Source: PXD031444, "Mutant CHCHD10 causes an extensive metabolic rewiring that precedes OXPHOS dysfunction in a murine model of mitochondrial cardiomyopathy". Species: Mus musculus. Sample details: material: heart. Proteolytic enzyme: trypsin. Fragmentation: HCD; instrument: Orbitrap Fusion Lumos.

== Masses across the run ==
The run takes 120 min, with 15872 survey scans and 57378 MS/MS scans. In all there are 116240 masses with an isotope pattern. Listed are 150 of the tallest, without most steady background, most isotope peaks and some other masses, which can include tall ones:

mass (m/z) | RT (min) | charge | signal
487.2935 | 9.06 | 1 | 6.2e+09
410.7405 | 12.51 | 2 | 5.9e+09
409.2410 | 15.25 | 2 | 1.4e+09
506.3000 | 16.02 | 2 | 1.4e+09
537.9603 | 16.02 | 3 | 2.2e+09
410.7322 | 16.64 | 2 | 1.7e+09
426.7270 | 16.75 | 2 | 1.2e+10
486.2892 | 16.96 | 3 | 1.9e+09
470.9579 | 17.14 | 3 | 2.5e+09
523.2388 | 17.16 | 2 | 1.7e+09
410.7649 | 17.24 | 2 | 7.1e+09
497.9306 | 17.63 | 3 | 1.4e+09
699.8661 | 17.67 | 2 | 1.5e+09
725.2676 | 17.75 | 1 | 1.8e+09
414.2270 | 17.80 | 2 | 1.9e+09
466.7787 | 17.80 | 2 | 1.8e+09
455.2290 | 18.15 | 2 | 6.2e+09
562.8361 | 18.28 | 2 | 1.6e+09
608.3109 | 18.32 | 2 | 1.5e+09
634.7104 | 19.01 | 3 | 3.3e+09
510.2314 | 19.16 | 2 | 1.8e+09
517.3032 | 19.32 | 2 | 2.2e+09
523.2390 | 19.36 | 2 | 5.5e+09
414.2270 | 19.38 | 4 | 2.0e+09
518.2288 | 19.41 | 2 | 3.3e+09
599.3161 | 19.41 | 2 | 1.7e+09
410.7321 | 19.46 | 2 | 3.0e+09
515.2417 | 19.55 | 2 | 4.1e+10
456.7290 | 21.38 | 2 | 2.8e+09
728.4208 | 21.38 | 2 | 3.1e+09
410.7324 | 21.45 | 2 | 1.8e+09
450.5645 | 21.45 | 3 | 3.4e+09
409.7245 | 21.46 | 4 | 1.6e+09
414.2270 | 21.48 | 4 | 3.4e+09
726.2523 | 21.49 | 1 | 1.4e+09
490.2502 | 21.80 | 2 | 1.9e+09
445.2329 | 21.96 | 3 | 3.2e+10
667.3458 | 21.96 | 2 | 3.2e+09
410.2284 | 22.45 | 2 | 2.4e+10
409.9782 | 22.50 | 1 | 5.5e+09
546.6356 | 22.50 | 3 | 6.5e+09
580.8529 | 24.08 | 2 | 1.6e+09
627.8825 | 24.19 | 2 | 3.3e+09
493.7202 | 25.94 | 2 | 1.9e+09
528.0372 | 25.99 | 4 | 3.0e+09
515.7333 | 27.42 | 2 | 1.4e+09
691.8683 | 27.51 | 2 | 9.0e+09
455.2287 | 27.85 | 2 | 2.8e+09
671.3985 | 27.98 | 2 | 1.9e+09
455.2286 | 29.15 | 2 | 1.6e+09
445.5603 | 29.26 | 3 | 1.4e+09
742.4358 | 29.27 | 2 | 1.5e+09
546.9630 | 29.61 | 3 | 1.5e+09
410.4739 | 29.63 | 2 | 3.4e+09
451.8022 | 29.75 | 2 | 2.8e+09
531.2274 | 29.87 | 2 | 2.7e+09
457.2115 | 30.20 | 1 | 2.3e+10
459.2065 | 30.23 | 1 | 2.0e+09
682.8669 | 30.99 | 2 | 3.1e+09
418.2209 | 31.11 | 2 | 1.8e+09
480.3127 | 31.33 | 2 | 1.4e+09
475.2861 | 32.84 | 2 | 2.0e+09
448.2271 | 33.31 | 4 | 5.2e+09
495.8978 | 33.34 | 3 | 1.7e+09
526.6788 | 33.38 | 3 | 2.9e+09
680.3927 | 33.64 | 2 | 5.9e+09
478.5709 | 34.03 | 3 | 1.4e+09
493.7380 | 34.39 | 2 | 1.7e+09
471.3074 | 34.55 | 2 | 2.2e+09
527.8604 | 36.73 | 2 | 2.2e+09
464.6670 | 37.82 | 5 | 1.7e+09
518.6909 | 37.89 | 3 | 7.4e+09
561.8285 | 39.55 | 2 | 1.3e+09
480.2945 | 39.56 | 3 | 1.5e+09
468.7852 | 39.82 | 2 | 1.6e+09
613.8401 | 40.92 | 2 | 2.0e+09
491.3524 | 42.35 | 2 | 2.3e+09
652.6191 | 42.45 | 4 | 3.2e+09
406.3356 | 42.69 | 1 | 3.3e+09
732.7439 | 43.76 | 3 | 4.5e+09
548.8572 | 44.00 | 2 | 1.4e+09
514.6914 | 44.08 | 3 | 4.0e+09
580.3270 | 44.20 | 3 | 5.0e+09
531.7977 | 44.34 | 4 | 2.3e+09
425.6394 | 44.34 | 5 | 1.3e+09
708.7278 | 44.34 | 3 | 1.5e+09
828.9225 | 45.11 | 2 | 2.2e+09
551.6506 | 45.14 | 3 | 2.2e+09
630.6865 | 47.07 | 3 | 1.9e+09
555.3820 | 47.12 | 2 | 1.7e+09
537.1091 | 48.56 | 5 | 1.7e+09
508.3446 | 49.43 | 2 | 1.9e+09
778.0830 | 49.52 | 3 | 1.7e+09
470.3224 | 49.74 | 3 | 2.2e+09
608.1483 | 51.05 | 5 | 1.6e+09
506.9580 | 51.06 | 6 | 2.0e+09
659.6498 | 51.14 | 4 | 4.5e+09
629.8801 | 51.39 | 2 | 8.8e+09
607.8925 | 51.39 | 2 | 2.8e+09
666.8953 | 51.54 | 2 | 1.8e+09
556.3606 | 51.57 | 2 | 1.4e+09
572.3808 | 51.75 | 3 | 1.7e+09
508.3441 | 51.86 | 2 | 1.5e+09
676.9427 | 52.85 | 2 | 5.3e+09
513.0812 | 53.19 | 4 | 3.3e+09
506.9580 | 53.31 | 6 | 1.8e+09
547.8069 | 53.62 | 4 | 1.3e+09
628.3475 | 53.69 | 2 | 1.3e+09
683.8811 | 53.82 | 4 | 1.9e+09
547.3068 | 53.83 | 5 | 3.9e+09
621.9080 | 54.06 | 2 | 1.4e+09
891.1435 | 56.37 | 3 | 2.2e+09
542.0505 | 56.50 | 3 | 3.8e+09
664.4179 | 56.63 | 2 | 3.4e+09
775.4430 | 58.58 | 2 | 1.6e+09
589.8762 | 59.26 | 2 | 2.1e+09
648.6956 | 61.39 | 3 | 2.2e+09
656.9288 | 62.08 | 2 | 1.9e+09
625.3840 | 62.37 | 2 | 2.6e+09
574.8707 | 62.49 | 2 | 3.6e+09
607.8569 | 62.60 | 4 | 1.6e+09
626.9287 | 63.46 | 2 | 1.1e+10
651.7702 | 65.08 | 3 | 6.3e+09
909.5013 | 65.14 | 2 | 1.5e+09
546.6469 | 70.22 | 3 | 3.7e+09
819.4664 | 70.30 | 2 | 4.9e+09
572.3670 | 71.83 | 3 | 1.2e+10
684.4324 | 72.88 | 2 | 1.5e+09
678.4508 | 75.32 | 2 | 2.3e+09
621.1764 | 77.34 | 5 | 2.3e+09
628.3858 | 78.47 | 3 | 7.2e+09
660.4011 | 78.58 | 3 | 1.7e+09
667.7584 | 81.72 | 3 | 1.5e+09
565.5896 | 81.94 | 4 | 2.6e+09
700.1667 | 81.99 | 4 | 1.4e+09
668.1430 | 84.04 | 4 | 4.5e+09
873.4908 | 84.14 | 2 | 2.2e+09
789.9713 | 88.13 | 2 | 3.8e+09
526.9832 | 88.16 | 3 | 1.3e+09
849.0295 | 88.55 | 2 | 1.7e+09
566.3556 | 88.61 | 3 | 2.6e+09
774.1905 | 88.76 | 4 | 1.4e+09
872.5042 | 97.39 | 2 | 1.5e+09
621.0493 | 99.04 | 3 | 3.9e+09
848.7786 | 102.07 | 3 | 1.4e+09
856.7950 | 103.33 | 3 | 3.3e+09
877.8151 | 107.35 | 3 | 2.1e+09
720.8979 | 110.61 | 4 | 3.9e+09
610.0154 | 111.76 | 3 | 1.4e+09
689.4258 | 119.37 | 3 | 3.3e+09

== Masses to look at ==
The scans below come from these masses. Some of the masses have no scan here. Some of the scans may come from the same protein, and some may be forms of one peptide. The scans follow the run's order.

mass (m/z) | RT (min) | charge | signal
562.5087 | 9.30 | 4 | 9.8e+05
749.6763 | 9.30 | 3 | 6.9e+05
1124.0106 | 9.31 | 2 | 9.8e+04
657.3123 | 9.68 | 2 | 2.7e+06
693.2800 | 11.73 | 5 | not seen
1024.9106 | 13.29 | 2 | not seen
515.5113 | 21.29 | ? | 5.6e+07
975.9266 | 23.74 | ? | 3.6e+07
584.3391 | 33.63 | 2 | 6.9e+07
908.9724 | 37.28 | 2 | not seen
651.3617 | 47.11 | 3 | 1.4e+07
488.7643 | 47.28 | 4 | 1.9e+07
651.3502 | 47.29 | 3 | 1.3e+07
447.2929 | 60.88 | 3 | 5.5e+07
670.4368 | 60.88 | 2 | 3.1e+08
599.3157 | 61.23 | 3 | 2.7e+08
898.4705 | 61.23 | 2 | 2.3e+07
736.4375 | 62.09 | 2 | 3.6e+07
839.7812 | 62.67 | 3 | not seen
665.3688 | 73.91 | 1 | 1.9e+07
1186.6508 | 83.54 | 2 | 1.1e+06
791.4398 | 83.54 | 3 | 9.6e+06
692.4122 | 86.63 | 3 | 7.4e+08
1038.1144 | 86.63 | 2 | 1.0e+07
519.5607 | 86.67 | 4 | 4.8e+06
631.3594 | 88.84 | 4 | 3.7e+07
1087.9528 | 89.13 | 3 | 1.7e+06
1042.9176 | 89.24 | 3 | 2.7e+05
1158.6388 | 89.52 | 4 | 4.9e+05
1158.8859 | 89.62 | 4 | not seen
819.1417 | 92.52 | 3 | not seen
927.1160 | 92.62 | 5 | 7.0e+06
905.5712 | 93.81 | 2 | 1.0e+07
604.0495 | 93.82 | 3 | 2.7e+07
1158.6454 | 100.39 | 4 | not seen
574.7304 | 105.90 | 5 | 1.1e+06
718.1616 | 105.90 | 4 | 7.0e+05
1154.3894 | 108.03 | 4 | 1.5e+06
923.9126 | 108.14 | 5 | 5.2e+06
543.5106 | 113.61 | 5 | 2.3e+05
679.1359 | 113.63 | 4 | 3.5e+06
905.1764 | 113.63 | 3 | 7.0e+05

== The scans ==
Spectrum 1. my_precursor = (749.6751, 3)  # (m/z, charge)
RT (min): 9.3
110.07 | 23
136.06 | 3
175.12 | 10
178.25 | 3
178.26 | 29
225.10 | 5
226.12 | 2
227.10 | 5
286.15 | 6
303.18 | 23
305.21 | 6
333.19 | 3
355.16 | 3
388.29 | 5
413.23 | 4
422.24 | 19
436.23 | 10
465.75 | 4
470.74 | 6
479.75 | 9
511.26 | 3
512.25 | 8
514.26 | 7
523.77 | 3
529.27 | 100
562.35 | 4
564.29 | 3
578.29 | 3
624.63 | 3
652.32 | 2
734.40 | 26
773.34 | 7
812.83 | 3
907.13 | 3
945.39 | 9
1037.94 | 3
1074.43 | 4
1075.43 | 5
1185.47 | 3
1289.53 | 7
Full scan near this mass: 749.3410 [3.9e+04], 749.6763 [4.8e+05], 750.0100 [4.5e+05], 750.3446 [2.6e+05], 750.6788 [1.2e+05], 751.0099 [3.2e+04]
Interpreted peaks: y4 529.27, b4 734.40, y2 303.18, immonium H 110.07, y1 175.12, b5²⁺ 436.23, y8 945.39, b6²⁺ 479.75, y4-NH3 512.25, y11 1289.53, y6 773.34, b7-H2O²⁺ 514.26, y2-NH3 286.15, tag ion 305.21, b6-H2O²⁺ 470.74, y9 iso1 1075.43, internal HS 225.10, internal PE 227.10, b2 562.35, y9 1074.43, b8-H2O²⁺ 578.29, y10-NH3 1185.47, internal PEQ 355.16, y4-H2O 511.26
Best match: (tmtpro)-KEGDHSSQEGDEDPEQR
Confidence: high
Protein: Histidine rich calcium binding protein (Hrc, G5E8J6)

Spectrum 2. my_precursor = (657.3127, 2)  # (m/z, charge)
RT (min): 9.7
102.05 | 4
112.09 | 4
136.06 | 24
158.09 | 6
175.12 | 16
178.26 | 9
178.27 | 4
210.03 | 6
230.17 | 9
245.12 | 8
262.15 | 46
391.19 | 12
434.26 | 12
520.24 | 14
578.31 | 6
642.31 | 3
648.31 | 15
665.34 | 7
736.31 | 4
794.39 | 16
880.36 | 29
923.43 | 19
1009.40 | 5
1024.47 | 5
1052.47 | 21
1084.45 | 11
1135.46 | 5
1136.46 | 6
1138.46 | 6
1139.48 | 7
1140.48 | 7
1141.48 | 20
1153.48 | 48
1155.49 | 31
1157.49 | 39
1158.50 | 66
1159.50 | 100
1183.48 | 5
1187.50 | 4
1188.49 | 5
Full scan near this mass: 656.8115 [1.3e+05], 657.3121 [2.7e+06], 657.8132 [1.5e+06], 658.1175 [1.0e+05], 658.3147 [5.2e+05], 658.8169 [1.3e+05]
Interpreted peaks: y2 262.15, y8 880.36, b7 1052.47, b6 923.43, y1 175.12, b5 794.39, precursor-H2O²⁺ 648.31, y4 520.24, y3 391.19, b1 434.26, y2-NH3 245.12, b4 665.34, b3 578.31, y1-NH3 158.09, a7 1024.47, immonium R-NH3 112.09, immonium E 102.05, y6 736.31
Best match: (tmtpro)-EGSSEEESR
Confidence: very high
Protein: Histidine rich calcium binding protein (Hrc, G5E8J6)

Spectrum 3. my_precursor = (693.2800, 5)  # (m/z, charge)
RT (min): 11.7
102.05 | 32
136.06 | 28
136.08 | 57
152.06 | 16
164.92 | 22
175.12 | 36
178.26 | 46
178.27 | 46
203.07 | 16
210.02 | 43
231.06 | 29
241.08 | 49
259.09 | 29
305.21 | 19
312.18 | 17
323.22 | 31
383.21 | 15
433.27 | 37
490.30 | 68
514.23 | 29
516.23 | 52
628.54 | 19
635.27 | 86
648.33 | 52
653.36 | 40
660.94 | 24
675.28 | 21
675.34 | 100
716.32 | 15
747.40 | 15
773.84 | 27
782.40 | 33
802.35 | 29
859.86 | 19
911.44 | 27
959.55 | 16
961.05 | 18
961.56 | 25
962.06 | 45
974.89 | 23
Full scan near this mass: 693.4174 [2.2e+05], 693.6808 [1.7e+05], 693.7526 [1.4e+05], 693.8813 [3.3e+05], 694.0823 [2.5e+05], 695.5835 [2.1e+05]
Interpreted peaks: b2 490.30, immonium Y 136.08, y5 648.33, y13³⁺ 516.23, internal EE-H2O 241.08, b3 653.36, b1 433.27, y1 175.12, b4 782.40, immonium E 102.05, internal EE 259.09, y14²⁺ 802.35, internal DD 231.06, y13²⁺ 773.84, b5 911.44, y17²⁺ 974.89, y15²⁺ 859.86, tag ion 305.21, y2 312.18, internal DS 203.07, y3 383.21, y6 747.40, y12²⁺ 716.32
Best match: (tmtpro)-QGYEEEEDDDDDDGDDDSTEHVHQAHR
Confidence: very high
Protein: Histidine rich calcium binding protein (Hrc, G5E8J6)

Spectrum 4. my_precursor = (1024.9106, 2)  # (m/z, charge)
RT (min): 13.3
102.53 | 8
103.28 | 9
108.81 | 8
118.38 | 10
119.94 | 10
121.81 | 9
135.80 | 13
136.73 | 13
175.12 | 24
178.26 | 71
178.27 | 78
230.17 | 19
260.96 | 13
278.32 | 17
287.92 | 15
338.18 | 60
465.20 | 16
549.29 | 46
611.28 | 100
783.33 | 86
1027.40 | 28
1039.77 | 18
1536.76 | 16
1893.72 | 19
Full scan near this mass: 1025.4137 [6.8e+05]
Interpreted peaks: y5 611.28, y7 783.33, y2 338.18, b2 549.29, y9 1027.40, y1 175.12
Best match: (tmtpro)-EDENDDEDGDSGEYR
Confidence: high
Protein: Histidine rich calcium binding protein (Hrc, G5E8J6)

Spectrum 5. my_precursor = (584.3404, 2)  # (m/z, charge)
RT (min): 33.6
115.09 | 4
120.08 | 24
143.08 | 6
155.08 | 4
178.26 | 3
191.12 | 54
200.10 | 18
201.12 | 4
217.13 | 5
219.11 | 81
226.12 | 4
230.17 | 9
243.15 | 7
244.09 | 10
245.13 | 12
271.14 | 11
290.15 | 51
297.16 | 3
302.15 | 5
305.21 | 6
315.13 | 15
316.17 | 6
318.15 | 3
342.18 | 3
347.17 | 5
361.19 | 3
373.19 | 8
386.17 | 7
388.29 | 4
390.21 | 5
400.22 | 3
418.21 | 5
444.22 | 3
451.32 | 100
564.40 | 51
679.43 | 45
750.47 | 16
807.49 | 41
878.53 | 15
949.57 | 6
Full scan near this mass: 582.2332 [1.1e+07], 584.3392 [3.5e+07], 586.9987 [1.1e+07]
Interpreted peaks: y1 451.32, b2 219.11, a2 191.12, b3 290.15, y2 564.40, y3 679.43, y5 807.49, immonium F 120.08, internal AAG 200.10, y4 750.47, y6 878.53, internal AGAD 315.13, internal AAGA 271.14, internal GAD 244.09, internal AA 143.08, tag ion 305.21, y7 949.57, internal FAAG 347.17, a5 390.21, b5 418.21, internal AA-CO 115.09, b4 361.19
Best match: AFAAGADIK(tmtpro)
Confidence: very high
Protein: Enoyl-CoA hydratase, mitochondrial (Echs1, Q8BH95)

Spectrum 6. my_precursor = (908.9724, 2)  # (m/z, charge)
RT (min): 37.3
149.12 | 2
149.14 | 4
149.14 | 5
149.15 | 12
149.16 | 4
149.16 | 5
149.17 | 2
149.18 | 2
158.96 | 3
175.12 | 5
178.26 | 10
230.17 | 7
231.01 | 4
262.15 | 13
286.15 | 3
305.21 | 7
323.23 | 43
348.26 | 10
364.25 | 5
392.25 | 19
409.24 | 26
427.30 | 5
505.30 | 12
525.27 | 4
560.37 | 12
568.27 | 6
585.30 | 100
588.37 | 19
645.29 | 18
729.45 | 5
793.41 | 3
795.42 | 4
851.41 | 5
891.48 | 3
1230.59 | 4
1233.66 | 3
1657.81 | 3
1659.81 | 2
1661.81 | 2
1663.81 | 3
Interpreted peaks: y5 585.30, b3 588.37, b1 392.25, internal PPYTAD 645.29, y2 262.15, a3 560.37, tag ion 305.21, y5-NH3 568.27, a1 364.25, y1 175.12
Best match: (tmtpro)-SPVPPYTADPPESR
Confidence: high
Protein: Striated muscle-specific serine/threonine-protein kinase (Speg, Q62407)

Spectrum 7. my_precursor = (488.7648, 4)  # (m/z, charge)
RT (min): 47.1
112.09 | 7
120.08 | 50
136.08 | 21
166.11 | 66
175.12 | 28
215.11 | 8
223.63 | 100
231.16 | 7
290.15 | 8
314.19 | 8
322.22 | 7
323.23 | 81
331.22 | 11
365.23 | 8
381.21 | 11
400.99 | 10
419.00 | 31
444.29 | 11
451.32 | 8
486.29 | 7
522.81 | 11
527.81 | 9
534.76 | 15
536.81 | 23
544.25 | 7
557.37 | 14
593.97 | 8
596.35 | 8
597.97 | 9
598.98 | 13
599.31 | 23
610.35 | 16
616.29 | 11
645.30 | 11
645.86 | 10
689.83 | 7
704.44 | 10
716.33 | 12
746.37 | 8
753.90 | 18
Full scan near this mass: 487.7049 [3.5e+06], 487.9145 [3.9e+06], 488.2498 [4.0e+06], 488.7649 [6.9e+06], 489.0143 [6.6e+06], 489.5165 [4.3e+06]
Interpreted peaks: y3²⁺ 223.63, y2²⁺ 166.11, immonium F 120.08, y1 175.12, b6²⁺ 536.81, immonium Y 136.08, b10²⁺ 753.90, b7²⁺ 610.35, y9²⁺ 534.76, b2-NH3 557.37, y6-NH3 716.33, y2 331.22, y10²⁺ 616.29, y5-NH3 645.30, b3-NH3 704.44, b8²⁺ 645.86, b6-H2O²⁺ 527.81, y3-NH3²⁺ 215.11, y2-NH3 314.19, y12²⁺ 746.37, y11²⁺ 689.83, immonium R-NH3 112.09, y4-NH3 544.25, b1²⁺ 231.16, b5²⁺ 486.29
Best match: (tmtpro)-RLFYSTFATDDRR
Confidence: very high
Protein: Enoyl-CoA hydratase, mitochondrial (Echs1, Q8BH95)

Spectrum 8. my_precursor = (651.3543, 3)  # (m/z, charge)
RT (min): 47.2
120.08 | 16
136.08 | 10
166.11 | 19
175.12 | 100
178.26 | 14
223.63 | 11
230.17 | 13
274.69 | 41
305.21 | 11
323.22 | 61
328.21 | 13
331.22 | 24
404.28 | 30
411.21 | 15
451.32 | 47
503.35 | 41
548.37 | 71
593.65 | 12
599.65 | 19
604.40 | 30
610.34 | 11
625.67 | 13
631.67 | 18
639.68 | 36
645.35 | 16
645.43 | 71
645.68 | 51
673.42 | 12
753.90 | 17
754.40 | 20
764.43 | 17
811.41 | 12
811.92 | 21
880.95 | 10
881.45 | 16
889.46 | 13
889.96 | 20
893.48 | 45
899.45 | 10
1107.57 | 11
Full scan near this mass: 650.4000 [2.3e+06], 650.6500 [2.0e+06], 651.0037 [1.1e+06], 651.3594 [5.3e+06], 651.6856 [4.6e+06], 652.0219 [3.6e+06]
The same neutral mass as scan 7, at another charge and at about the same time. Recurring here: scan 7's b7²⁺, b10²⁺, y1, y2, y2²⁺ and y3²⁺.
Interpreted peaks: y1 175.12, precursor-NH3³⁺ 645.68, y2 331.22, b11²⁺ iso1 811.92, b10²⁺ iso1 754.40, b12²⁺ iso1 889.96, y2²⁺ 166.11, b10²⁺ 753.90, immonium F 120.08, b12-NH3²⁺ iso1 881.45, precursor-H2O³⁺ 645.35, b12²⁺ 889.46, b11²⁺ 811.41, b7²⁺ 610.34, y3²⁺ 223.63, tag ion 305.21, immonium Y 136.08, b12-NH3²⁺ 880.95
Best match: (tmtpro)-RLFYSTFATDDRR
Confidence: high
Protein: Enoyl-CoA hydratase, mitochondrial (Echs1, Q8BH95)
Apparently also in the isolation window: (tmtpro)-VVTC(cam)EVDAEPPK(tmtpro) (3+), giving y1 451.32, b2 503.35, y2 548.37, b3 604.40, y3 645.43, b4 764.43, b5 893.48, b7 1107.57

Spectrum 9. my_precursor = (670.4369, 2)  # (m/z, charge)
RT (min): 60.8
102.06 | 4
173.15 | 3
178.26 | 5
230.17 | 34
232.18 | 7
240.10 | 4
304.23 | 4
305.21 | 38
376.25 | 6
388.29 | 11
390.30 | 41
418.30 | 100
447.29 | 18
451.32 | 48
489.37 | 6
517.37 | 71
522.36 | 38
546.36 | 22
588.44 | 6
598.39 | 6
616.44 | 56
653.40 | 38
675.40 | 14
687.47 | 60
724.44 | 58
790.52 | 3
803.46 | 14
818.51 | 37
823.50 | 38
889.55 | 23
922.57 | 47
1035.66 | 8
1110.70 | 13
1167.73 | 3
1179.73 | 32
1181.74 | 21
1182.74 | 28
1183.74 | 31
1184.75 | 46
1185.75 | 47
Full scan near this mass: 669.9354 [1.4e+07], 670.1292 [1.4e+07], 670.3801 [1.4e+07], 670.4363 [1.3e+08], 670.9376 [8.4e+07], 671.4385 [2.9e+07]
Interpreted peaks: b1 418.30, b2 517.37, b4 687.47, y4 724.44, b3 616.44, y1 451.32, y6 922.57, a1 390.30, tag ion 305.21, y2 522.36, y3 653.40, y5 823.50, b5 818.51, b6 889.55, a3 588.44, a2 489.37, a5 790.52
Best match: (tmtpro)-IVVAMAK(tmtpro)
Confidence: very high
Protein: Enoyl-CoA hydratase, mitochondrial (Echs1, Q8BH95)

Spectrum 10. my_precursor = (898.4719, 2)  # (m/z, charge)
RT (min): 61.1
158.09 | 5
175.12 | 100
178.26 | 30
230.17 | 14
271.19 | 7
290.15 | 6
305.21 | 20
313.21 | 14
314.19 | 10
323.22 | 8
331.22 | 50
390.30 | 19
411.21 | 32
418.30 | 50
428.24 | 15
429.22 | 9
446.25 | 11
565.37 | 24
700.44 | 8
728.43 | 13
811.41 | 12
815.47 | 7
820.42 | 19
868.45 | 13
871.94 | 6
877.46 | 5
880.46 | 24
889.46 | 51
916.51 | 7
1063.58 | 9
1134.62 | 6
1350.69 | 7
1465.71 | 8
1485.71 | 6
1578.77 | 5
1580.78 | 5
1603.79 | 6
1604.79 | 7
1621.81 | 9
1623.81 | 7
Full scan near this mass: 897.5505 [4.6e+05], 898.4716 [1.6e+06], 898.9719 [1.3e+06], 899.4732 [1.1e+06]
Compared with scan 8, this peptide measures about 156.11 Da lighter. Shared peaks include that scan's y1 and y2. Shifted by that mass, divided by the ion's charge: that scan's b12²⁺ to 811.41 (b11²⁺ here).
Interpreted peaks: y1 175.12, precursor-H2O²⁺ 889.46, b1 418.30, y2 331.22, b2 565.37, tag ion 305.21, a1 390.30, y3-H2O 428.24, y2-H2O 313.21, b3 728.43, b11²⁺ 811.41, y3 446.25, y2-NH3 314.19, y3-NH3 429.22, b11 1621.81, b6 1063.58, b10 1465.71, a3 700.44, b4 815.47, b5 916.51, b9 1350.69, b11-NH3 1604.79, b7 1134.62, y1-NH3 158.09
Best match: (tmtpro)-LFYSTFATDDRR
Confidence: very high
Protein: Enoyl-CoA hydratase, mitochondrial (Echs1, Q8BH95)

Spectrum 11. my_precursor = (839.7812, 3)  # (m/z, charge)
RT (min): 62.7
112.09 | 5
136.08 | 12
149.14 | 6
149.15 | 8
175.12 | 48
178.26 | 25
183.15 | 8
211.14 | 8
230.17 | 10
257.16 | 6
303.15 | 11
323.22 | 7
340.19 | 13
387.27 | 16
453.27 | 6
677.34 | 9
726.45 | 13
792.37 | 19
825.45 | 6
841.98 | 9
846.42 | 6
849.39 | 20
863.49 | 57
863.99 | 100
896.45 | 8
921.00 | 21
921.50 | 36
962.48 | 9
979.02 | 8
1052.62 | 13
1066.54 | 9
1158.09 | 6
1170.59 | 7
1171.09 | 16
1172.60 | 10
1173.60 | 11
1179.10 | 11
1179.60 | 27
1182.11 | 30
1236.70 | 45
Interpreted peaks: y16²⁺ iso1 863.99, y16²⁺ 863.49, y1 175.12, y12 1236.70, y17²⁺ iso1 921.50, y17²⁺ 921.00, b6 849.39, b5 792.37, y3 387.27, internal PLE 340.19, y6 726.45, immonium Y 136.08, b4 677.34, b7 962.48, internal PL-CO 183.15, b15²⁺ 896.45, internal PL 211.14, internal PLEL 453.27, y2-NH3 257.16, immonium R-NH3 112.09
Best match: (tmtpro)-GAEDDGIYRPSPAGTPLELVR
Confidence: high
Protein: Striated muscle-specific serine/threonine-protein kinase (Speg, Q62407)

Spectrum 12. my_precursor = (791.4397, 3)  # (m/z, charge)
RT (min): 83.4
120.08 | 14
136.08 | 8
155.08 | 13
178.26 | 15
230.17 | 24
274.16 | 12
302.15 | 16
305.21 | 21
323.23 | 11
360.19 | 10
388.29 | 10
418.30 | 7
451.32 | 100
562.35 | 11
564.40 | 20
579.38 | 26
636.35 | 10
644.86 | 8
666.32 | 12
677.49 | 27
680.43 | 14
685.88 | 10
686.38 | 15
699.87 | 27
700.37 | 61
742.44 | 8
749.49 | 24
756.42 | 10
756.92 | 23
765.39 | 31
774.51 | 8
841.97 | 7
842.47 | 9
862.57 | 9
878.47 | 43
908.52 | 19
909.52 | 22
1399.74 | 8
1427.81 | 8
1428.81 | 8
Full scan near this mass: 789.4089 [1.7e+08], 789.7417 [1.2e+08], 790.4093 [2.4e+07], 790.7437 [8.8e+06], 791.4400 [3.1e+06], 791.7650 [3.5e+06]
Interpreted peaks: y1 451.32, b5 878.47, b4 765.39, y2 579.38, tag ion 305.21, y5 908.52, internal PGF 302.15, immonium F 120.08, y3 680.43, b3 666.32, y2-NH3 562.35
Best match: (tmtpro)-C(cam)NSVLPGFIATPMTQK(tmtpro)
Confidence: high
Protein: (3R)-3-hydroxyacyl-CoA dehydrogenase (Hsd17b8, P50171)

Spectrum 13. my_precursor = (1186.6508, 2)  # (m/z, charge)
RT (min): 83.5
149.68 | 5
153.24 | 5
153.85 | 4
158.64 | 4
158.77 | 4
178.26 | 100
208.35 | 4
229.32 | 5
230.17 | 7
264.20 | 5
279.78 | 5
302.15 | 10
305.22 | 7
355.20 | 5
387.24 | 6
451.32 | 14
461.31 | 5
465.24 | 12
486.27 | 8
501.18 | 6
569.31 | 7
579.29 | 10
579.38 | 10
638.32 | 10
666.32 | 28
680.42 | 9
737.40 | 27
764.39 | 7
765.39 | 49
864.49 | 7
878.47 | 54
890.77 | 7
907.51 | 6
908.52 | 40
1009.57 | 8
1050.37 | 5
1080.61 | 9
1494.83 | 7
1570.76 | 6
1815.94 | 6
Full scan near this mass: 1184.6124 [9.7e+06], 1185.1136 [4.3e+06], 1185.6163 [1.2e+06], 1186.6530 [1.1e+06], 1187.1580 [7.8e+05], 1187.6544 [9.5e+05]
The same neutral mass as scan 12, at another charge and at about the same time. Shared peaks include scan 12's b3, b4, b5, y1, y2, y3 and y5.
Interpreted peaks: b5 878.47, b4 765.39, y5 908.52, b3 666.32, a4 737.40, y1 451.32, b1 465.24, b2 579.29, y2 579.38, internal PGF 302.15, a3 638.32, y7 1080.61, y3 680.42, y6 1009.57, internal PGFIA 486.27, tag ion 305.22, y11 1494.83
Best match: (tmtpro)-C(cam)NSVLPGFIATPMTQK(tmtpro)
Confidence: very high
Protein: (3R)-3-hydroxyacyl-CoA dehydrogenase (Hsd17b8, P50171)

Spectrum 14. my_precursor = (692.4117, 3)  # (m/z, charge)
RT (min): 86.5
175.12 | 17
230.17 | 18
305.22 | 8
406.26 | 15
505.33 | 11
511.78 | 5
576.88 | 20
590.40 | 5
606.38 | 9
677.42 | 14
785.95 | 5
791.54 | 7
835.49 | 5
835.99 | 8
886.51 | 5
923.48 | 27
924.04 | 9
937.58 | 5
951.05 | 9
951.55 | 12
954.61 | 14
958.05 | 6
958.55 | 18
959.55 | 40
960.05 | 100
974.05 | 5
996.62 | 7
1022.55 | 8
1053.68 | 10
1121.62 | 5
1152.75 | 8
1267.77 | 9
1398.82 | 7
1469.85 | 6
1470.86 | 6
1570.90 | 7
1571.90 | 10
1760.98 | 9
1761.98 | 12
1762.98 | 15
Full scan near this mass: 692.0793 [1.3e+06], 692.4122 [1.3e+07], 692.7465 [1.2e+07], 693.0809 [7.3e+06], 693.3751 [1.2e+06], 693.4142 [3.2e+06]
Interpreted peaks: b6 923.48, y7²⁺ 576.88, y1 175.12, b1 406.26, b4 677.42, y5 954.61, b2 505.33, y6 1053.68, y11 iso1 1571.90, b3 606.38, y8 1267.77, y12²⁺ iso1 835.99, tag ion 305.22, b7 1022.55, y7 1152.75, y11 1570.90, y9 1398.82, y4 791.54, y10 iso1 1470.86, y10 1469.85, y5-NH3 937.58, y12²⁺ 835.49, y11²⁺ 785.95, b8 1121.62, y2-NH3 590.40
Best match: (tmtpro)-TVTAMDVVYALK(tmtpro)R
Confidence: very high
Protein: Histone H4 (H4c1, P62806)

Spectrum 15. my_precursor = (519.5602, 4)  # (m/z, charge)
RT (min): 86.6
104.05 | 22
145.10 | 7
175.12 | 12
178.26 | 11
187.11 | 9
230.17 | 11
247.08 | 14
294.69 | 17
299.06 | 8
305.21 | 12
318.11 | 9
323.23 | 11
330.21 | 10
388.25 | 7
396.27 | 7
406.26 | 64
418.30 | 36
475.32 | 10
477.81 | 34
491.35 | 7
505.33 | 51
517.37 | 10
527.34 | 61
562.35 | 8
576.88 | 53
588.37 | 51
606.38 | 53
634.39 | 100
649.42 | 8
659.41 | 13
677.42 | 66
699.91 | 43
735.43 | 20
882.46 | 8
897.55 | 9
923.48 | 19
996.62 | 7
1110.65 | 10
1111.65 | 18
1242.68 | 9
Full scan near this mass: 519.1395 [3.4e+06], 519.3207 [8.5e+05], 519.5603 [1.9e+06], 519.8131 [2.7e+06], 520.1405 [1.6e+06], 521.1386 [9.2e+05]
Same neutral mass as scan 14, in a different charge state and at about the same time. Shared peaks include scan 14's b1, b2, b3, b4, b6, y1 and y7²⁺.
Interpreted peaks: y8²⁺ 634.39, b4 677.42, b1 406.26, y6²⁺ 527.34, y7²⁺ 576.88, b3 606.38, b3-H2O 588.37, b2 505.33, y9²⁺ 699.91, y5²⁺ 477.81, immonium M 104.05, y10²⁺ 735.43, b6 923.48, internal MD 247.08, b4-H2O 659.41, tag ion 305.21, y1 175.12, internal AMD 318.11, a4 649.42, y4²⁺ 396.27
Best match: (tmtpro)-TVTAMDVVYALK(tmtpro)R
Confidence: very high
Protein: Histone H4 (H4c1, P62806)

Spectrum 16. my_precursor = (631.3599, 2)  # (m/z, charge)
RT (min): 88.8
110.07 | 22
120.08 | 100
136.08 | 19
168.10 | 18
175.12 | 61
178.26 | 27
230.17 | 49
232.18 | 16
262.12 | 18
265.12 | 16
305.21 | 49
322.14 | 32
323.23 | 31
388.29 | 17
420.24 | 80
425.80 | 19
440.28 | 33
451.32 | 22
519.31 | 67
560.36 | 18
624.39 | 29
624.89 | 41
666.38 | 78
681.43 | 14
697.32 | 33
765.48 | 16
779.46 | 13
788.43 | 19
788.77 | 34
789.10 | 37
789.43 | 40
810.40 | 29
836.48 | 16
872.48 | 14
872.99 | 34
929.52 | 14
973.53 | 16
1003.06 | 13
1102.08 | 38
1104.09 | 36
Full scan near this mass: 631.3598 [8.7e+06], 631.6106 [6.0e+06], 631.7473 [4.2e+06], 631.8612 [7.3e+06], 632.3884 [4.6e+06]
Interpreted peaks: nothing assigned
Best match: unassigned

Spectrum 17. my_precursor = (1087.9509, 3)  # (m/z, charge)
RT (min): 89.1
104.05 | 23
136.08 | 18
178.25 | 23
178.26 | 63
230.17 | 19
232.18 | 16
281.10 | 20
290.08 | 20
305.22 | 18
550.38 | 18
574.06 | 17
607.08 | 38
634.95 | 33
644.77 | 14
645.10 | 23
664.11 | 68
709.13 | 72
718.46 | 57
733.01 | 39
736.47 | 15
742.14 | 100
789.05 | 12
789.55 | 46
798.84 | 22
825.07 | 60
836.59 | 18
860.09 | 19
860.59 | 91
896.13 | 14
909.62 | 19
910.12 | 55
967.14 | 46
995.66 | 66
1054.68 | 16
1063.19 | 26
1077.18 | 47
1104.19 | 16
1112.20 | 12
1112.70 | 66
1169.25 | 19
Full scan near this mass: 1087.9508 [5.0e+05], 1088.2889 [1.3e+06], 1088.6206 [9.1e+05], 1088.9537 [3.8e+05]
Interpreted peaks: b8²⁺ 860.59, b13²⁺ 1112.70, b11²⁺ 995.66, b7²⁺ 825.07, b9²⁺ 910.12, b12²⁺ 1077.18, b6²⁺ 789.55, b10²⁺ 967.14, b5²⁺ 733.01, b3²⁺ 634.95, immonium M 104.05, internal C(cam)E 290.08, y2 281.10, b14²⁺ 1169.25, immonium Y 136.08, tag ion 305.22, b2 836.59, b13-NH3²⁺ 1104.19
Best match: (tmtpro)-VK(tmtpro)K(tmtpro)PVIAAVNGYALGGGC(cam)ELAMM
Confidence: very high
Protein: Enoyl-CoA hydratase, mitochondrial (Echs1, Q8BH95)

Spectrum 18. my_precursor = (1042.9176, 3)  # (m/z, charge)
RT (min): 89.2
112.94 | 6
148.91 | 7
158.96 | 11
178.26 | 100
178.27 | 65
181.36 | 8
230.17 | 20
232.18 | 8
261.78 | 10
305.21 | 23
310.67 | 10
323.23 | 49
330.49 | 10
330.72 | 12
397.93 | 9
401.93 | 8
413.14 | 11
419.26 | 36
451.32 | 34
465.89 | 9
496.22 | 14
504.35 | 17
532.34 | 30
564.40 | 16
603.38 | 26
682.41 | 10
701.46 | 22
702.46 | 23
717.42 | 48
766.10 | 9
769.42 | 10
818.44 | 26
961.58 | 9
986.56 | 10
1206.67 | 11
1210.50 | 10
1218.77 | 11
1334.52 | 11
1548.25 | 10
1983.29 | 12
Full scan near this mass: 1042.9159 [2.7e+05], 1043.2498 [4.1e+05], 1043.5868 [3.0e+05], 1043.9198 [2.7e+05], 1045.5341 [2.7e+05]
Interpreted peaks: nothing assigned
Best match: none found

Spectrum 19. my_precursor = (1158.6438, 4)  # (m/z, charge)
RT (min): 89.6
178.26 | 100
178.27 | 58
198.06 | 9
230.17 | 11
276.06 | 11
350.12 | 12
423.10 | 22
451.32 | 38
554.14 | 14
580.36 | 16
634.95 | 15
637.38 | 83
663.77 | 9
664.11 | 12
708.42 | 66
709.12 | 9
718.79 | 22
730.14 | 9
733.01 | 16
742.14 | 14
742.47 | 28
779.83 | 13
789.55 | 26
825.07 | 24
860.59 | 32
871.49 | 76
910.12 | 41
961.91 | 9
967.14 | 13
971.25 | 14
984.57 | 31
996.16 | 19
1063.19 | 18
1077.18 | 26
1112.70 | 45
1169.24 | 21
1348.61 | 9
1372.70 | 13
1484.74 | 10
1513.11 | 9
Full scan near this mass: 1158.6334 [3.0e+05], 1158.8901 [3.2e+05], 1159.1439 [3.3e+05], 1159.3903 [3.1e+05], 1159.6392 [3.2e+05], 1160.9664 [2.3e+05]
Compared with scan 17, this peptide measures about 1369.72 Da heavier. Recurring here: that scan's b6²⁺, b7²⁺, b8²⁺, b9²⁺, b10²⁺, b12²⁺, b13²⁺ and b14²⁺.
Interpreted peaks: y3 637.38, y5 871.49, y4 708.42, b13²⁺ 1112.70, b9²⁺ 910.12, y1 451.32, b8²⁺ 860.59, y6 984.57, b13³⁺ iso1 742.47, b12²⁺ 1077.18, b6²⁺ 789.55, b7²⁺ 825.07, internal M(ox)C(cam)D 423.10, b14²⁺ 1169.24, y2 580.36, b5²⁺ 733.01, b3²⁺ 634.95, b13³⁺ 742.14, internal MM(ox)C(cam)D 554.14, y9 1372.70, b14³⁺ 779.83, b10²⁺ 967.14, b11³⁺ 664.11, internal AMM(ox) 350.12, internal C(cam)D 276.06
Best match: (tmtpro)-VK(tmtpro)K(tmtpro)PVIAAVNGYALGGGC(cam)ELAMM(ox)C(cam)DIIYAGEK(tmtpro)
Confidence: low
Close rivals: (tmtpro)-VK(tmtpro)K(tmtpro)PVIAAVNGYALGGGC(cam)ELAM(ox)MC(cam)DIIYAGEK(tmtpro) (low)
Positional isomers that this scan does not fully resolve.
Protein: Enoyl-CoA hydratase, mitochondrial (Echs1, Q8BH95)

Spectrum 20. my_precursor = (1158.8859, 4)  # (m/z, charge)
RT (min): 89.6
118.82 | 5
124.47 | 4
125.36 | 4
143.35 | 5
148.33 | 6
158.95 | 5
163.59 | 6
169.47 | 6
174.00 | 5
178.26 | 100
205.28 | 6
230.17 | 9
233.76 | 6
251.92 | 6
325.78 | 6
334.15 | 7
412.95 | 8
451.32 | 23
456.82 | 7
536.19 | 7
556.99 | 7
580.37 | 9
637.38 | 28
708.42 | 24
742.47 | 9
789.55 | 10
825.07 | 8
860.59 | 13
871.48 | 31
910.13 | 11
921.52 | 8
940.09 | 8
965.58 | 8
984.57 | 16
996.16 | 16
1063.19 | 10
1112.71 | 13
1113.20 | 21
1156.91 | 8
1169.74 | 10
Interpreted peaks: y5 871.48, y3 637.38, y4 708.42, y1 451.32, b13²⁺ 1113.20, b11²⁺ 996.16, y6 984.57, b8²⁺ 860.59, b9²⁺ 910.13, b6²⁺ 789.55, b14²⁺ 1169.74, y2 580.37, b13³⁺ 742.47, b7²⁺ 825.07
Best match: (tmtpro)-VK(tmtpro)K(tmtpro)PVIAAVN(deam)GYALGGGC(cam)ELAM(ox)MC(cam)DIIYAGEK(tmtpro)
Confidence: low
Close rivals: (tmtpro)-VK(tmtpro)K(tmtpro)PVIAAVN(deam)GYALGGGC(cam)ELAMM(ox)C(cam)DIIYAGEK(tmtpro) (low)
Positional isomers that this scan does not fully resolve.
Protein: Enoyl-CoA hydratase, mitochondrial (Echs1, Q8BH95)

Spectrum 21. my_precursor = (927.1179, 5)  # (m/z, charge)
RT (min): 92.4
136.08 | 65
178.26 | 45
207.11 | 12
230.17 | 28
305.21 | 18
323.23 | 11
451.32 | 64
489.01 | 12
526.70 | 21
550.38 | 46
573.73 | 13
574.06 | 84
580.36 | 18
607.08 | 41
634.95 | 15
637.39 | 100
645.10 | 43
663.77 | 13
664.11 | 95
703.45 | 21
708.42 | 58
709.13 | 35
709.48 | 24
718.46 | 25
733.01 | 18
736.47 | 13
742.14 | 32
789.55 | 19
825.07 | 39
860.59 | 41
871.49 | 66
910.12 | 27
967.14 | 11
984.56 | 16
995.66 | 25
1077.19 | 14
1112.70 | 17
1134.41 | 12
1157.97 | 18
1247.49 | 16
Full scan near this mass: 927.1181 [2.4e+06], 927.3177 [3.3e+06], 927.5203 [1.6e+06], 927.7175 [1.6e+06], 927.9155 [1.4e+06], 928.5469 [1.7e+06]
Interpreted peaks: y3 637.39, b11³⁺ 664.11, b8³⁺ 574.06, y5 871.49, immonium Y 136.08, y1 451.32, y4 708.42, b7³⁺ 550.38, b10³⁺ 645.10, b9³⁺ 607.08, b8²⁺ 860.59, b7²⁺ 825.07, b13³⁺ 742.14, b9²⁺ 910.12, b12³⁺ 718.46, b11²⁺ 995.66, b6³⁺ 526.70, b6²⁺ 789.55, b5²⁺ 733.01, y2 580.36, tag ion 305.21, b13²⁺ 1112.70, y6 984.56, b3²⁺ 634.95, b12²⁺ 1077.19, b5³⁺ 489.01, b10²⁺ 967.14
Best match: (tmtpro)-VK(tmtpro)K(tmtpro)PVIAAVNGYALGGGC(cam)ELAMM(ox)C(cam)DIIYAGEK(tmtpro)
Confidence: low
Close rivals: (tmtpro)-VK(tmtpro)K(tmtpro)PVIAAVNGYALGGGC(cam)ELAM(ox)MC(cam)DIIYAGEK(tmtpro) (low)
Positional isomers that this scan does not fully resolve.
Protein: Enoyl-CoA hydratase, mitochondrial (Echs1, Q8BH95)

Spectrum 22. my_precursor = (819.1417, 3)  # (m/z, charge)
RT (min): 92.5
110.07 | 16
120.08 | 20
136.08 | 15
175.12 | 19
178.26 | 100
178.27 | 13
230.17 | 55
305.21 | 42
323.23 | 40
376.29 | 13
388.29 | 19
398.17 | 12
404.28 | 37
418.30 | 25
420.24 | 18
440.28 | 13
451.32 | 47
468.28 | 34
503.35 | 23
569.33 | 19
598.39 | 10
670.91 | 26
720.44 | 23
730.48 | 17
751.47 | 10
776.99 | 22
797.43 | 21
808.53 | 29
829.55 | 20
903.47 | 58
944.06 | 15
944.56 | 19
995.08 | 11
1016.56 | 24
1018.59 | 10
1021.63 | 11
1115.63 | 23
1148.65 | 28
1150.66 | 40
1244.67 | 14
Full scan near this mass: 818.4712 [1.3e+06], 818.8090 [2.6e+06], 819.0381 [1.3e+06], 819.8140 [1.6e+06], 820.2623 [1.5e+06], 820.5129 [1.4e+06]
Interpreted peaks: y9 903.47, tag ion 305.21, b1 468.28, b6²⁺ 670.91, y10 1016.56, b7²⁺ 720.44, y11 1115.63, b8²⁺ 776.99, y15²⁺ iso1 944.56, y1 175.12, b2 569.33, y15²⁺ 944.06, immonium Y 136.08, y12 1244.67, a1 440.28
Best match: (tmtpro)-YTPLK(tmtpro)EVLPLMTAAGSR
Confidence: high
Protein: NLR family member X1 (Nlrx1, Q3TL44)

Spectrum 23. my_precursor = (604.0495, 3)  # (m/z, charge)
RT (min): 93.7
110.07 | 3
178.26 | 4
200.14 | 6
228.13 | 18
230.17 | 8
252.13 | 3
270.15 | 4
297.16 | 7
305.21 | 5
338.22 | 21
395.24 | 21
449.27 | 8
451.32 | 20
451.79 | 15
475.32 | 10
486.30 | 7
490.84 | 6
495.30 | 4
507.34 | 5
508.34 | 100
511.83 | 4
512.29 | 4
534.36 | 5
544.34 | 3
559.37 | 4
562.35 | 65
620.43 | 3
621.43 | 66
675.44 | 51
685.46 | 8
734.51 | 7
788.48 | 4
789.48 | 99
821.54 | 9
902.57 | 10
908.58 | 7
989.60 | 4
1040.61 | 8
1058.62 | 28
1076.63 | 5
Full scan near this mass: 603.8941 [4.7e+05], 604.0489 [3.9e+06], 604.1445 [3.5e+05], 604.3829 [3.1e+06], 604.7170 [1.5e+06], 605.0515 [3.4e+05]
Interpreted peaks: y2 508.34, b5 789.48, y3 621.43, b3 562.35, b4 675.44, b8-H2O 1058.62, y1 451.32, internal IN 228.13, b6 902.57, y5 821.54, b2 449.27, y6 908.58, y4 734.51, internal IN-CO 200.14, tag ion 305.21, a3 534.36, b8 1076.63, b7 989.60, b3-H2O 544.34
Best match: (tmtpro)-GSIINISSIIGK(tmtpro)
Confidence: very high
Protein: (3R)-3-hydroxyacyl-CoA dehydrogenase (Hsd17b8, P50171)

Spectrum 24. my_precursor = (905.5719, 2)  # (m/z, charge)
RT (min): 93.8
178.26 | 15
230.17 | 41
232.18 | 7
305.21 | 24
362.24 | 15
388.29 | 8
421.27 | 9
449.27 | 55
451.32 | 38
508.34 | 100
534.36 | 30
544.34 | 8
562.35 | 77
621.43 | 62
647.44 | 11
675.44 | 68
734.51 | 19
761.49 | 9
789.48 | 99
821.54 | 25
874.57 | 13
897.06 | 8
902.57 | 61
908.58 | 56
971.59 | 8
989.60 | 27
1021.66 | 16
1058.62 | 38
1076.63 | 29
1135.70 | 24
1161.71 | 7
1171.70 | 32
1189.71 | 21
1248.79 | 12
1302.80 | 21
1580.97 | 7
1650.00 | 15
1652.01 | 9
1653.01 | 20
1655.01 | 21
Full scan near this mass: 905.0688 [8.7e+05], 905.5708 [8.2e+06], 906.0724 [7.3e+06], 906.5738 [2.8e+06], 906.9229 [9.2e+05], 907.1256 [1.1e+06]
Same neutral mass as scan 23, in a different charge state and at about the same time. Shared peaks include scan 23's b7, b8, y1, y2, y3, y4, y5 and y6.
Interpreted peaks: y2 508.34, b5 789.48, b3 562.35, b4 675.44, y3 621.43, b6 902.57, y6 908.58, b2 449.27, b8-H2O 1058.62, y1 451.32, b9-H2O 1171.70, a3 534.36, b8 1076.63, b7 989.60, y5 821.54, tag ion 305.21, y8 1135.70, b10 1302.80, b9 1189.71, y4 734.51, y7 1021.66, b1 362.24, a6 874.57, y9 1248.79, a4 647.44, a5 761.49, a2 421.27, b7-H2O 971.59, b3-H2O 544.34, precursor-NH3²⁺ 897.06, a9 1161.71
Best match: (tmtpro)-GSIINISSIIGK(tmtpro)
Confidence: very high
Protein: (3R)-3-hydroxyacyl-CoA dehydrogenase (Hsd17b8, P50171)

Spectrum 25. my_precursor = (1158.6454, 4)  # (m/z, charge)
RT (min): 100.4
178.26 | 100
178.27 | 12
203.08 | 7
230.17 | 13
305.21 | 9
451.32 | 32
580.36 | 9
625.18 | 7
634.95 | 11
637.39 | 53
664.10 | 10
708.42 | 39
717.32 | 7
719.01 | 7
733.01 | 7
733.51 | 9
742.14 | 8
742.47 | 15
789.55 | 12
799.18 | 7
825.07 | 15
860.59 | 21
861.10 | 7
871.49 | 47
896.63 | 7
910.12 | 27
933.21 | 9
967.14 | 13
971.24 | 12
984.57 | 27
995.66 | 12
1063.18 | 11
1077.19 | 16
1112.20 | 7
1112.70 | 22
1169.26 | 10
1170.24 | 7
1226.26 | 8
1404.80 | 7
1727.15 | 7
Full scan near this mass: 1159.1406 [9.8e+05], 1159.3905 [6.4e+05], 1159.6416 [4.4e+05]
Interpreted peaks: y3 637.39, y5 871.49, y4 708.42, y1 451.32, b9²⁺ 910.12, y6 984.57, b13²⁺ 1112.70, b8²⁺ 860.59, b12²⁺ 1077.19, b13³⁺ iso1 742.47, b7²⁺ 825.07, b10²⁺ 967.14, b11²⁺ 995.66, b6²⁺ 789.55, b3²⁺ 634.95, b11³⁺ 664.10, b14²⁺ 1169.26, b19³⁺ 933.21, b5²⁺ iso1 733.51, tag ion 305.21, y2 580.36, b16²⁺ 1226.26, b13³⁺ 742.14, b5²⁺ 733.01, internal AM 203.08
Best match: (tmtpro)-VK(tmtpro)K(tmtpro)PVIAAVNGYALGGGC(cam)ELAMM(ox)C(cam)DIIYAGEK(tmtpro)
Confidence: low
Close rivals: (tmtpro)-VK(tmtpro)K(tmtpro)PVIAAVNGYALGGGC(cam)ELAM(ox)MC(cam)DIIYAGEK(tmtpro) (low)
Positional isomers that this scan does not fully resolve.
Protein: Enoyl-CoA hydratase, mitochondrial (Echs1, Q8BH95)

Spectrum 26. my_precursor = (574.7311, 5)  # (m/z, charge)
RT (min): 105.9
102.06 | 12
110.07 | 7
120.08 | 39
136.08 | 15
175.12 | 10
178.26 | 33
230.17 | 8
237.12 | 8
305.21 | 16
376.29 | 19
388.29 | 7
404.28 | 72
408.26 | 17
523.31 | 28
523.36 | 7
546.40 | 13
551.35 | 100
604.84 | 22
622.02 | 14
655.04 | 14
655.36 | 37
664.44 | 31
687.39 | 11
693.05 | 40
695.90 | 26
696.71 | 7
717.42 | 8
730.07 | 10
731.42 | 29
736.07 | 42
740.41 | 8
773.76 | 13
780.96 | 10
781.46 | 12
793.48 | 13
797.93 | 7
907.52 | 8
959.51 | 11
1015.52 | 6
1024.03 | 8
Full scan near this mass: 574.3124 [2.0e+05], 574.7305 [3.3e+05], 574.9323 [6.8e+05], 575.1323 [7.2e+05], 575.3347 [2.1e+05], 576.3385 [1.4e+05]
Interpreted peaks: b2 551.35, b1 404.28, y16³⁺ 736.07, y15³⁺ 693.05, immonium F 120.08, y8²⁺ 655.36, b3 664.44, b10²⁺ 731.42, y6²⁺ 523.31, b9²⁺ 695.90, y7²⁺ 604.84, a1 376.29, y4²⁺ 408.26, tag ion 305.21, immonium Y 136.08, y14³⁺ 655.04, y13³⁺ 622.02, y17³⁺ 773.76, b4 793.48, immonium E 102.06, b11²⁺ iso1 781.46, b9-NH3²⁺ 687.39, b11²⁺ 780.96, y1 175.12, b5 907.52, a2 523.36, immonium H 110.07, y11²⁺ 797.93
Best match: (tmtpro)-VFLENVIRDAVTYTEHAK(tmtpro)R
Confidence: very high
Protein: Histone H4 (H4c1, P62806)

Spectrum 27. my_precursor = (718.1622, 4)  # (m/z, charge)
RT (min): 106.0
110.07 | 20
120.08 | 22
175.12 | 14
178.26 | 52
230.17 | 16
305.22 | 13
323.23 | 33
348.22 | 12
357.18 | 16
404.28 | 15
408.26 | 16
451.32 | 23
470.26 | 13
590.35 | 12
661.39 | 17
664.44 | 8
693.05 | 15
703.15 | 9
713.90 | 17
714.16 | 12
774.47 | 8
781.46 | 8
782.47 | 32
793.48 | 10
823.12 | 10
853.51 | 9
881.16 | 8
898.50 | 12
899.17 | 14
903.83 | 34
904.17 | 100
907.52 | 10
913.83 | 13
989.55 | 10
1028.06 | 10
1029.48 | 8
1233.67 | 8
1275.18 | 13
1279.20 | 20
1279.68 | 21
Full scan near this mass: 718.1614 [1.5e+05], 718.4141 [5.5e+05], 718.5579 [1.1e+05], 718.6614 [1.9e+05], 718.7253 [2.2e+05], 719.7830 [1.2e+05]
The same neutral mass as scan 26, at another charge and at about the same time. Recurring here: scan 26's b1, b3, b4, b5, y1, y4²⁺ and y15³⁺.
Interpreted peaks: immonium F 120.08, immonium H 110.07, precursor-NH3⁴⁺ 713.90, internal LEN 357.18, y4²⁺ 408.26, b1 404.28, y15³⁺ 693.05, b18³⁺ 899.17, y1 175.12, tag ion 305.22, y9³⁺ 470.26, precursor-NH3⁴⁺ iso1 714.16, b15²⁺ 1028.06, b4 793.48, b5 907.52, y18²⁺ 1233.67, b3 664.44
Best match: (tmtpro)-VFLENVIRDAVTYTEHAK(tmtpro)R
Confidence: high
Protein: Histone H4 (H4c1, P62806)

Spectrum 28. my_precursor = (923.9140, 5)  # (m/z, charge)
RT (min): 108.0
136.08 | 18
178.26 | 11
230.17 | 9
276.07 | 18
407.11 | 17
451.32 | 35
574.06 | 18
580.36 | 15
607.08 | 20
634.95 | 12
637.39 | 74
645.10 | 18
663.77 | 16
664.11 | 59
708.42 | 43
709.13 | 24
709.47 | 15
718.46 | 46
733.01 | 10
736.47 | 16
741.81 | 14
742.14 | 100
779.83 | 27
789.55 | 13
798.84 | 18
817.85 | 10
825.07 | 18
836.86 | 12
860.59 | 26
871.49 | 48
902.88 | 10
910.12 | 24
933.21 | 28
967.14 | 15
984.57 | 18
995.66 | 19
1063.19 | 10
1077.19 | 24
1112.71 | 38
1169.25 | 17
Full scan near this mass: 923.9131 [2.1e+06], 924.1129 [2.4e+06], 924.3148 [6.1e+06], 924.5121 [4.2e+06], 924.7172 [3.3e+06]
Against scan 17, this peptide measures about 1353.70 Da heavier. Recurring here: that scan's b7²⁺, b8²⁺, b9²⁺, b10²⁺, b11²⁺, b12²⁺, b13²⁺ and b14²⁺.
Interpreted peaks: b13³⁺ 742.14, y3 637.39, b11³⁺ 664.11, y5 871.49, b12³⁺ 718.46, y4 708.42, b13²⁺ 1112.71, y1 451.32, b19³⁺ 933.21, b14³⁺ 779.83, b8²⁺ 860.59, b12²⁺ 1077.19, b9²⁺ 910.12, b9³⁺ 607.08, b11²⁺ 995.66, b8³⁺ 574.06, b15³⁺ 798.84, b10³⁺ 645.10, b7²⁺ 825.07, y6 984.57, internal C(cam)D 276.07, immonium Y 136.08, b14²⁺ 1169.25, internal MC(cam)D 407.11, y2 580.36, b10²⁺ 967.14, b6²⁺ 789.55, b3²⁺ 634.95, b17³⁺ 836.86, b5²⁺ 733.01, b16³⁺ 817.85
Best match: (tmtpro)-VK(tmtpro)K(tmtpro)PVIAAVNGYALGGGC(cam)ELAMMC(cam)DIIYAGEK(tmtpro)
Confidence: very high
Protein: Enoyl-CoA hydratase, mitochondrial (Echs1, Q8BH95)

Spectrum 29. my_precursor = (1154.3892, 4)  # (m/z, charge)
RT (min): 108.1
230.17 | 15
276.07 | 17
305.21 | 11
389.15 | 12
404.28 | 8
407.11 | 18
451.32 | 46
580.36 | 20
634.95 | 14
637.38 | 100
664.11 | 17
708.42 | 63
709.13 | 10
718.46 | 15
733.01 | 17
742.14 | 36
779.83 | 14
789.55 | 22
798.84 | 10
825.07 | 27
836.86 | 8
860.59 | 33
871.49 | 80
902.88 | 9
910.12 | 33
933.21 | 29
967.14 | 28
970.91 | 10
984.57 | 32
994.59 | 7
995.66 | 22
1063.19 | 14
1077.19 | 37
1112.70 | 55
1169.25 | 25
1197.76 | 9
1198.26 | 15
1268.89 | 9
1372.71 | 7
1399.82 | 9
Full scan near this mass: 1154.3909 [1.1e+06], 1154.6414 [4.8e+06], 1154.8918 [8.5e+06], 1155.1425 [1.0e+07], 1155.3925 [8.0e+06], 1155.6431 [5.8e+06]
Interpreted peaks: nothing assigned
Best match: not identified

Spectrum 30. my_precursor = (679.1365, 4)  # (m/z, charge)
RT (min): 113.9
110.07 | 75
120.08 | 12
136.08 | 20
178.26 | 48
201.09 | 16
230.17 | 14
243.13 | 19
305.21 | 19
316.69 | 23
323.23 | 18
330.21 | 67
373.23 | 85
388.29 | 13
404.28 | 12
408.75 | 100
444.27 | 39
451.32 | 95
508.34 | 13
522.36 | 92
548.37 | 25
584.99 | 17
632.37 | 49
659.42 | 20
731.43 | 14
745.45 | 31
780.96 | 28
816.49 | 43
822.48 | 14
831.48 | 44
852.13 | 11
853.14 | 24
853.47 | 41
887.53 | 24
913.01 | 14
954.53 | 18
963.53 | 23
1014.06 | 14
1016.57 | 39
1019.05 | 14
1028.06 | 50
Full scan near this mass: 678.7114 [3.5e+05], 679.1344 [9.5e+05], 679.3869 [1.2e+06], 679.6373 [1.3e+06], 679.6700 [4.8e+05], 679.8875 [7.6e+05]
Compared with scan 26, this peptide measures about 156.10 Da lighter. Shared peaks include scan 26's b1, b10²⁺ and b11²⁺. Shifted by that mass, divided by the ion's charge: scan 26's y4²⁺ to 330.21 (y3²⁺ here).
Interpreted peaks: y1 451.32, y2 522.36, immonium H 110.07, y3²⁺ 330.21, b15²⁺ 1028.06, b12²⁺ 831.48, b11²⁺ 780.96, b14²⁺ 963.53, y3 659.42, immonium Y 136.08, internal LE 243.13, tag ion 305.21, b14-H2O²⁺ 954.53, b13²⁺ 913.01, b10²⁺ 731.43, b15-H2O²⁺ 1019.05, b12-H2O²⁺ 822.48, b1 404.28, immonium F 120.08
Best match: (tmtpro)-VFLENVIRDAVTYTEHAK(tmtpro)
Confidence: very high
Protein: Histone H4 (H4c1, P62806)

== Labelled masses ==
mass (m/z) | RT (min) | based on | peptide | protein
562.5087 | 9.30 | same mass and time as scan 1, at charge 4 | (tmtpro)-KEGDHSSQEGDEDPEQR | Hrc
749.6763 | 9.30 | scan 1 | (tmtpro)-KEGDHSSQEGDEDPEQR | Hrc
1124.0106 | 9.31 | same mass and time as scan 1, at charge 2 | (tmtpro)-KEGDHSSQEGDEDPEQR | Hrc
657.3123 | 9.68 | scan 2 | (tmtpro)-EGSSEEESR | Hrc
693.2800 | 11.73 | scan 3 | (tmtpro)-QGYEEEEDDDDDDGDDDSTEHVHQAHR | Hrc
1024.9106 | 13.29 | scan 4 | (tmtpro)-EDENDDEDGDSGEYR | Hrc
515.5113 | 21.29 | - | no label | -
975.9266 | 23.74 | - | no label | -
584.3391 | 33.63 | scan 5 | AFAAGADIK(tmtpro) | Echs1
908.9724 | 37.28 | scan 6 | (tmtpro)-SPVPPYTADPPESR | Speg
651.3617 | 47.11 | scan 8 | (tmtpro)-RLFYSTFATDDRR | Echs1
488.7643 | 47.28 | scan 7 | (tmtpro)-RLFYSTFATDDRR | Echs1
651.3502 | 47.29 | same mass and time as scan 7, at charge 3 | (tmtpro)-RLFYSTFATDDRR | Echs1
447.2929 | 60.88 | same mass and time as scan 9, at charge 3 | (tmtpro)-IVVAMAK(tmtpro) | Echs1
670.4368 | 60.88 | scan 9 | (tmtpro)-IVVAMAK(tmtpro) | Echs1
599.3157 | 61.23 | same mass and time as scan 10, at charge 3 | (tmtpro)-LFYSTFATDDRR | Echs1
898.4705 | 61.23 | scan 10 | (tmtpro)-LFYSTFATDDRR | Echs1
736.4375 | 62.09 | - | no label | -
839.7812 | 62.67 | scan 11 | (tmtpro)-GAEDDGIYRPSPAGTPLELVR | Speg
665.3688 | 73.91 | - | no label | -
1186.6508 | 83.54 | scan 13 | (tmtpro)-C(cam)NSVLPGFIATPMTQK(tmtpro) | Hsd17b8
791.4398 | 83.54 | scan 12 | (tmtpro)-C(cam)NSVLPGFIATPMTQK(tmtpro) | Hsd17b8
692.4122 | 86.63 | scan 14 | (tmtpro)-TVTAMDVVYALK(tmtpro)R | H4c1
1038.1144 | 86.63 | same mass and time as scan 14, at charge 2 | (tmtpro)-TVTAMDVVYALK(tmtpro)R | H4c1
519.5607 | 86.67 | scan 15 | (tmtpro)-TVTAMDVVYALK(tmtpro)R | H4c1
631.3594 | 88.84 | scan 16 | no label | -
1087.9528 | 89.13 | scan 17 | (tmtpro)-VK(tmtpro)K(tmtpro)PVIAAVNGYALGGGC(cam)ELAMM | Echs1
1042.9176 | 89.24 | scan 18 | no label | -
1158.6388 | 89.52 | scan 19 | (tmtpro)-VK(tmtpro)K(tmtpro)PVIAAVNGYALGGGC(cam)ELAMM(ox)C(cam)DIIYAGEK(tmtpro) (site uncertain) | Echs1
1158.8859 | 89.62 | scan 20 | (tmtpro)-VK(tmtpro)K(tmtpro)PVIAAVN(deam)GYALGGGC(cam)ELAM(ox)MC(cam)DIIYAGEK(tmtpro) (site uncertain) | Echs1
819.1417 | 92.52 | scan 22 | (tmtpro)-YTPLK(tmtpro)EVLPLMTAAGSR | Nlrx1
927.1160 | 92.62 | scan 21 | (tmtpro)-VK(tmtpro)K(tmtpro)PVIAAVNGYALGGGC(cam)ELAMM(ox)C(cam)DIIYAGEK(tmtpro) (site uncertain) | Echs1
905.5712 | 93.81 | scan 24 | (tmtpro)-GSIINISSIIGK(tmtpro) | Hsd17b8
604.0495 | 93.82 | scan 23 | (tmtpro)-GSIINISSIIGK(tmtpro) | Hsd17b8
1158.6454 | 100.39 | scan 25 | (tmtpro)-VK(tmtpro)K(tmtpro)PVIAAVNGYALGGGC(cam)ELAMM(ox)C(cam)DIIYAGEK(tmtpro) (site uncertain) | Echs1
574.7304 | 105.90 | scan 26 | (tmtpro)-VFLENVIRDAVTYTEHAK(tmtpro)R | H4c1
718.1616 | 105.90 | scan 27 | (tmtpro)-VFLENVIRDAVTYTEHAK(tmtpro)R | H4c1
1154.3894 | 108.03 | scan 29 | no label | -
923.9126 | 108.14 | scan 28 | (tmtpro)-VK(tmtpro)K(tmtpro)PVIAAVNGYALGGGC(cam)ELAMMC(cam)DIIYAGEK(tmtpro) | Echs1
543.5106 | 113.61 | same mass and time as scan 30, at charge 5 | (tmtpro)-VFLENVIRDAVTYTEHAK(tmtpro) | H4c1
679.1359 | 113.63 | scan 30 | (tmtpro)-VFLENVIRDAVTYTEHAK(tmtpro) | H4c1
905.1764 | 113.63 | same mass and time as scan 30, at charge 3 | (tmtpro)-VFLENVIRDAVTYTEHAK(tmtpro) | H4c1

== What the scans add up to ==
- Scans 1, 2, 3 and 4: 4 peptides of Histidine rich calcium binding protein (Hrc, G5E8J6). These scans cover residues 262-276, 337-363, 522-538 and 638-646 of its 738 residues.
- Scans 5, 7, 8, 9, 10, 17, 19, 20, 21, 25 and 28: 6 peptides of Enoyl-CoA hydratase, mitochondrial (Echs1, Q8BH95). These scans cover residues 93-101, 126-157, 235-241 and 261-273 of its 290 residues.
- Scans 6 and 11: 2 peptides of Striated muscle-specific serine/threonine-protein kinase (Speg, Q62407). These scans cover residues 614-627 and 2369-2389 of its 3262 residues.
- Scans 12, 13, 23 and 24: 2 peptides of (3R)-3-hydroxyacyl-CoA dehydrogenase (Hsd17b8, P50171). These scans cover residues 147-158 and 192-207 of its 259 residues.
- Scans 14, 15, 26, 27 and 30: 3 peptides of Histone H4 (H4c1, P62806). These scans cover residues 61-79 and 81-93 of its 103 residues.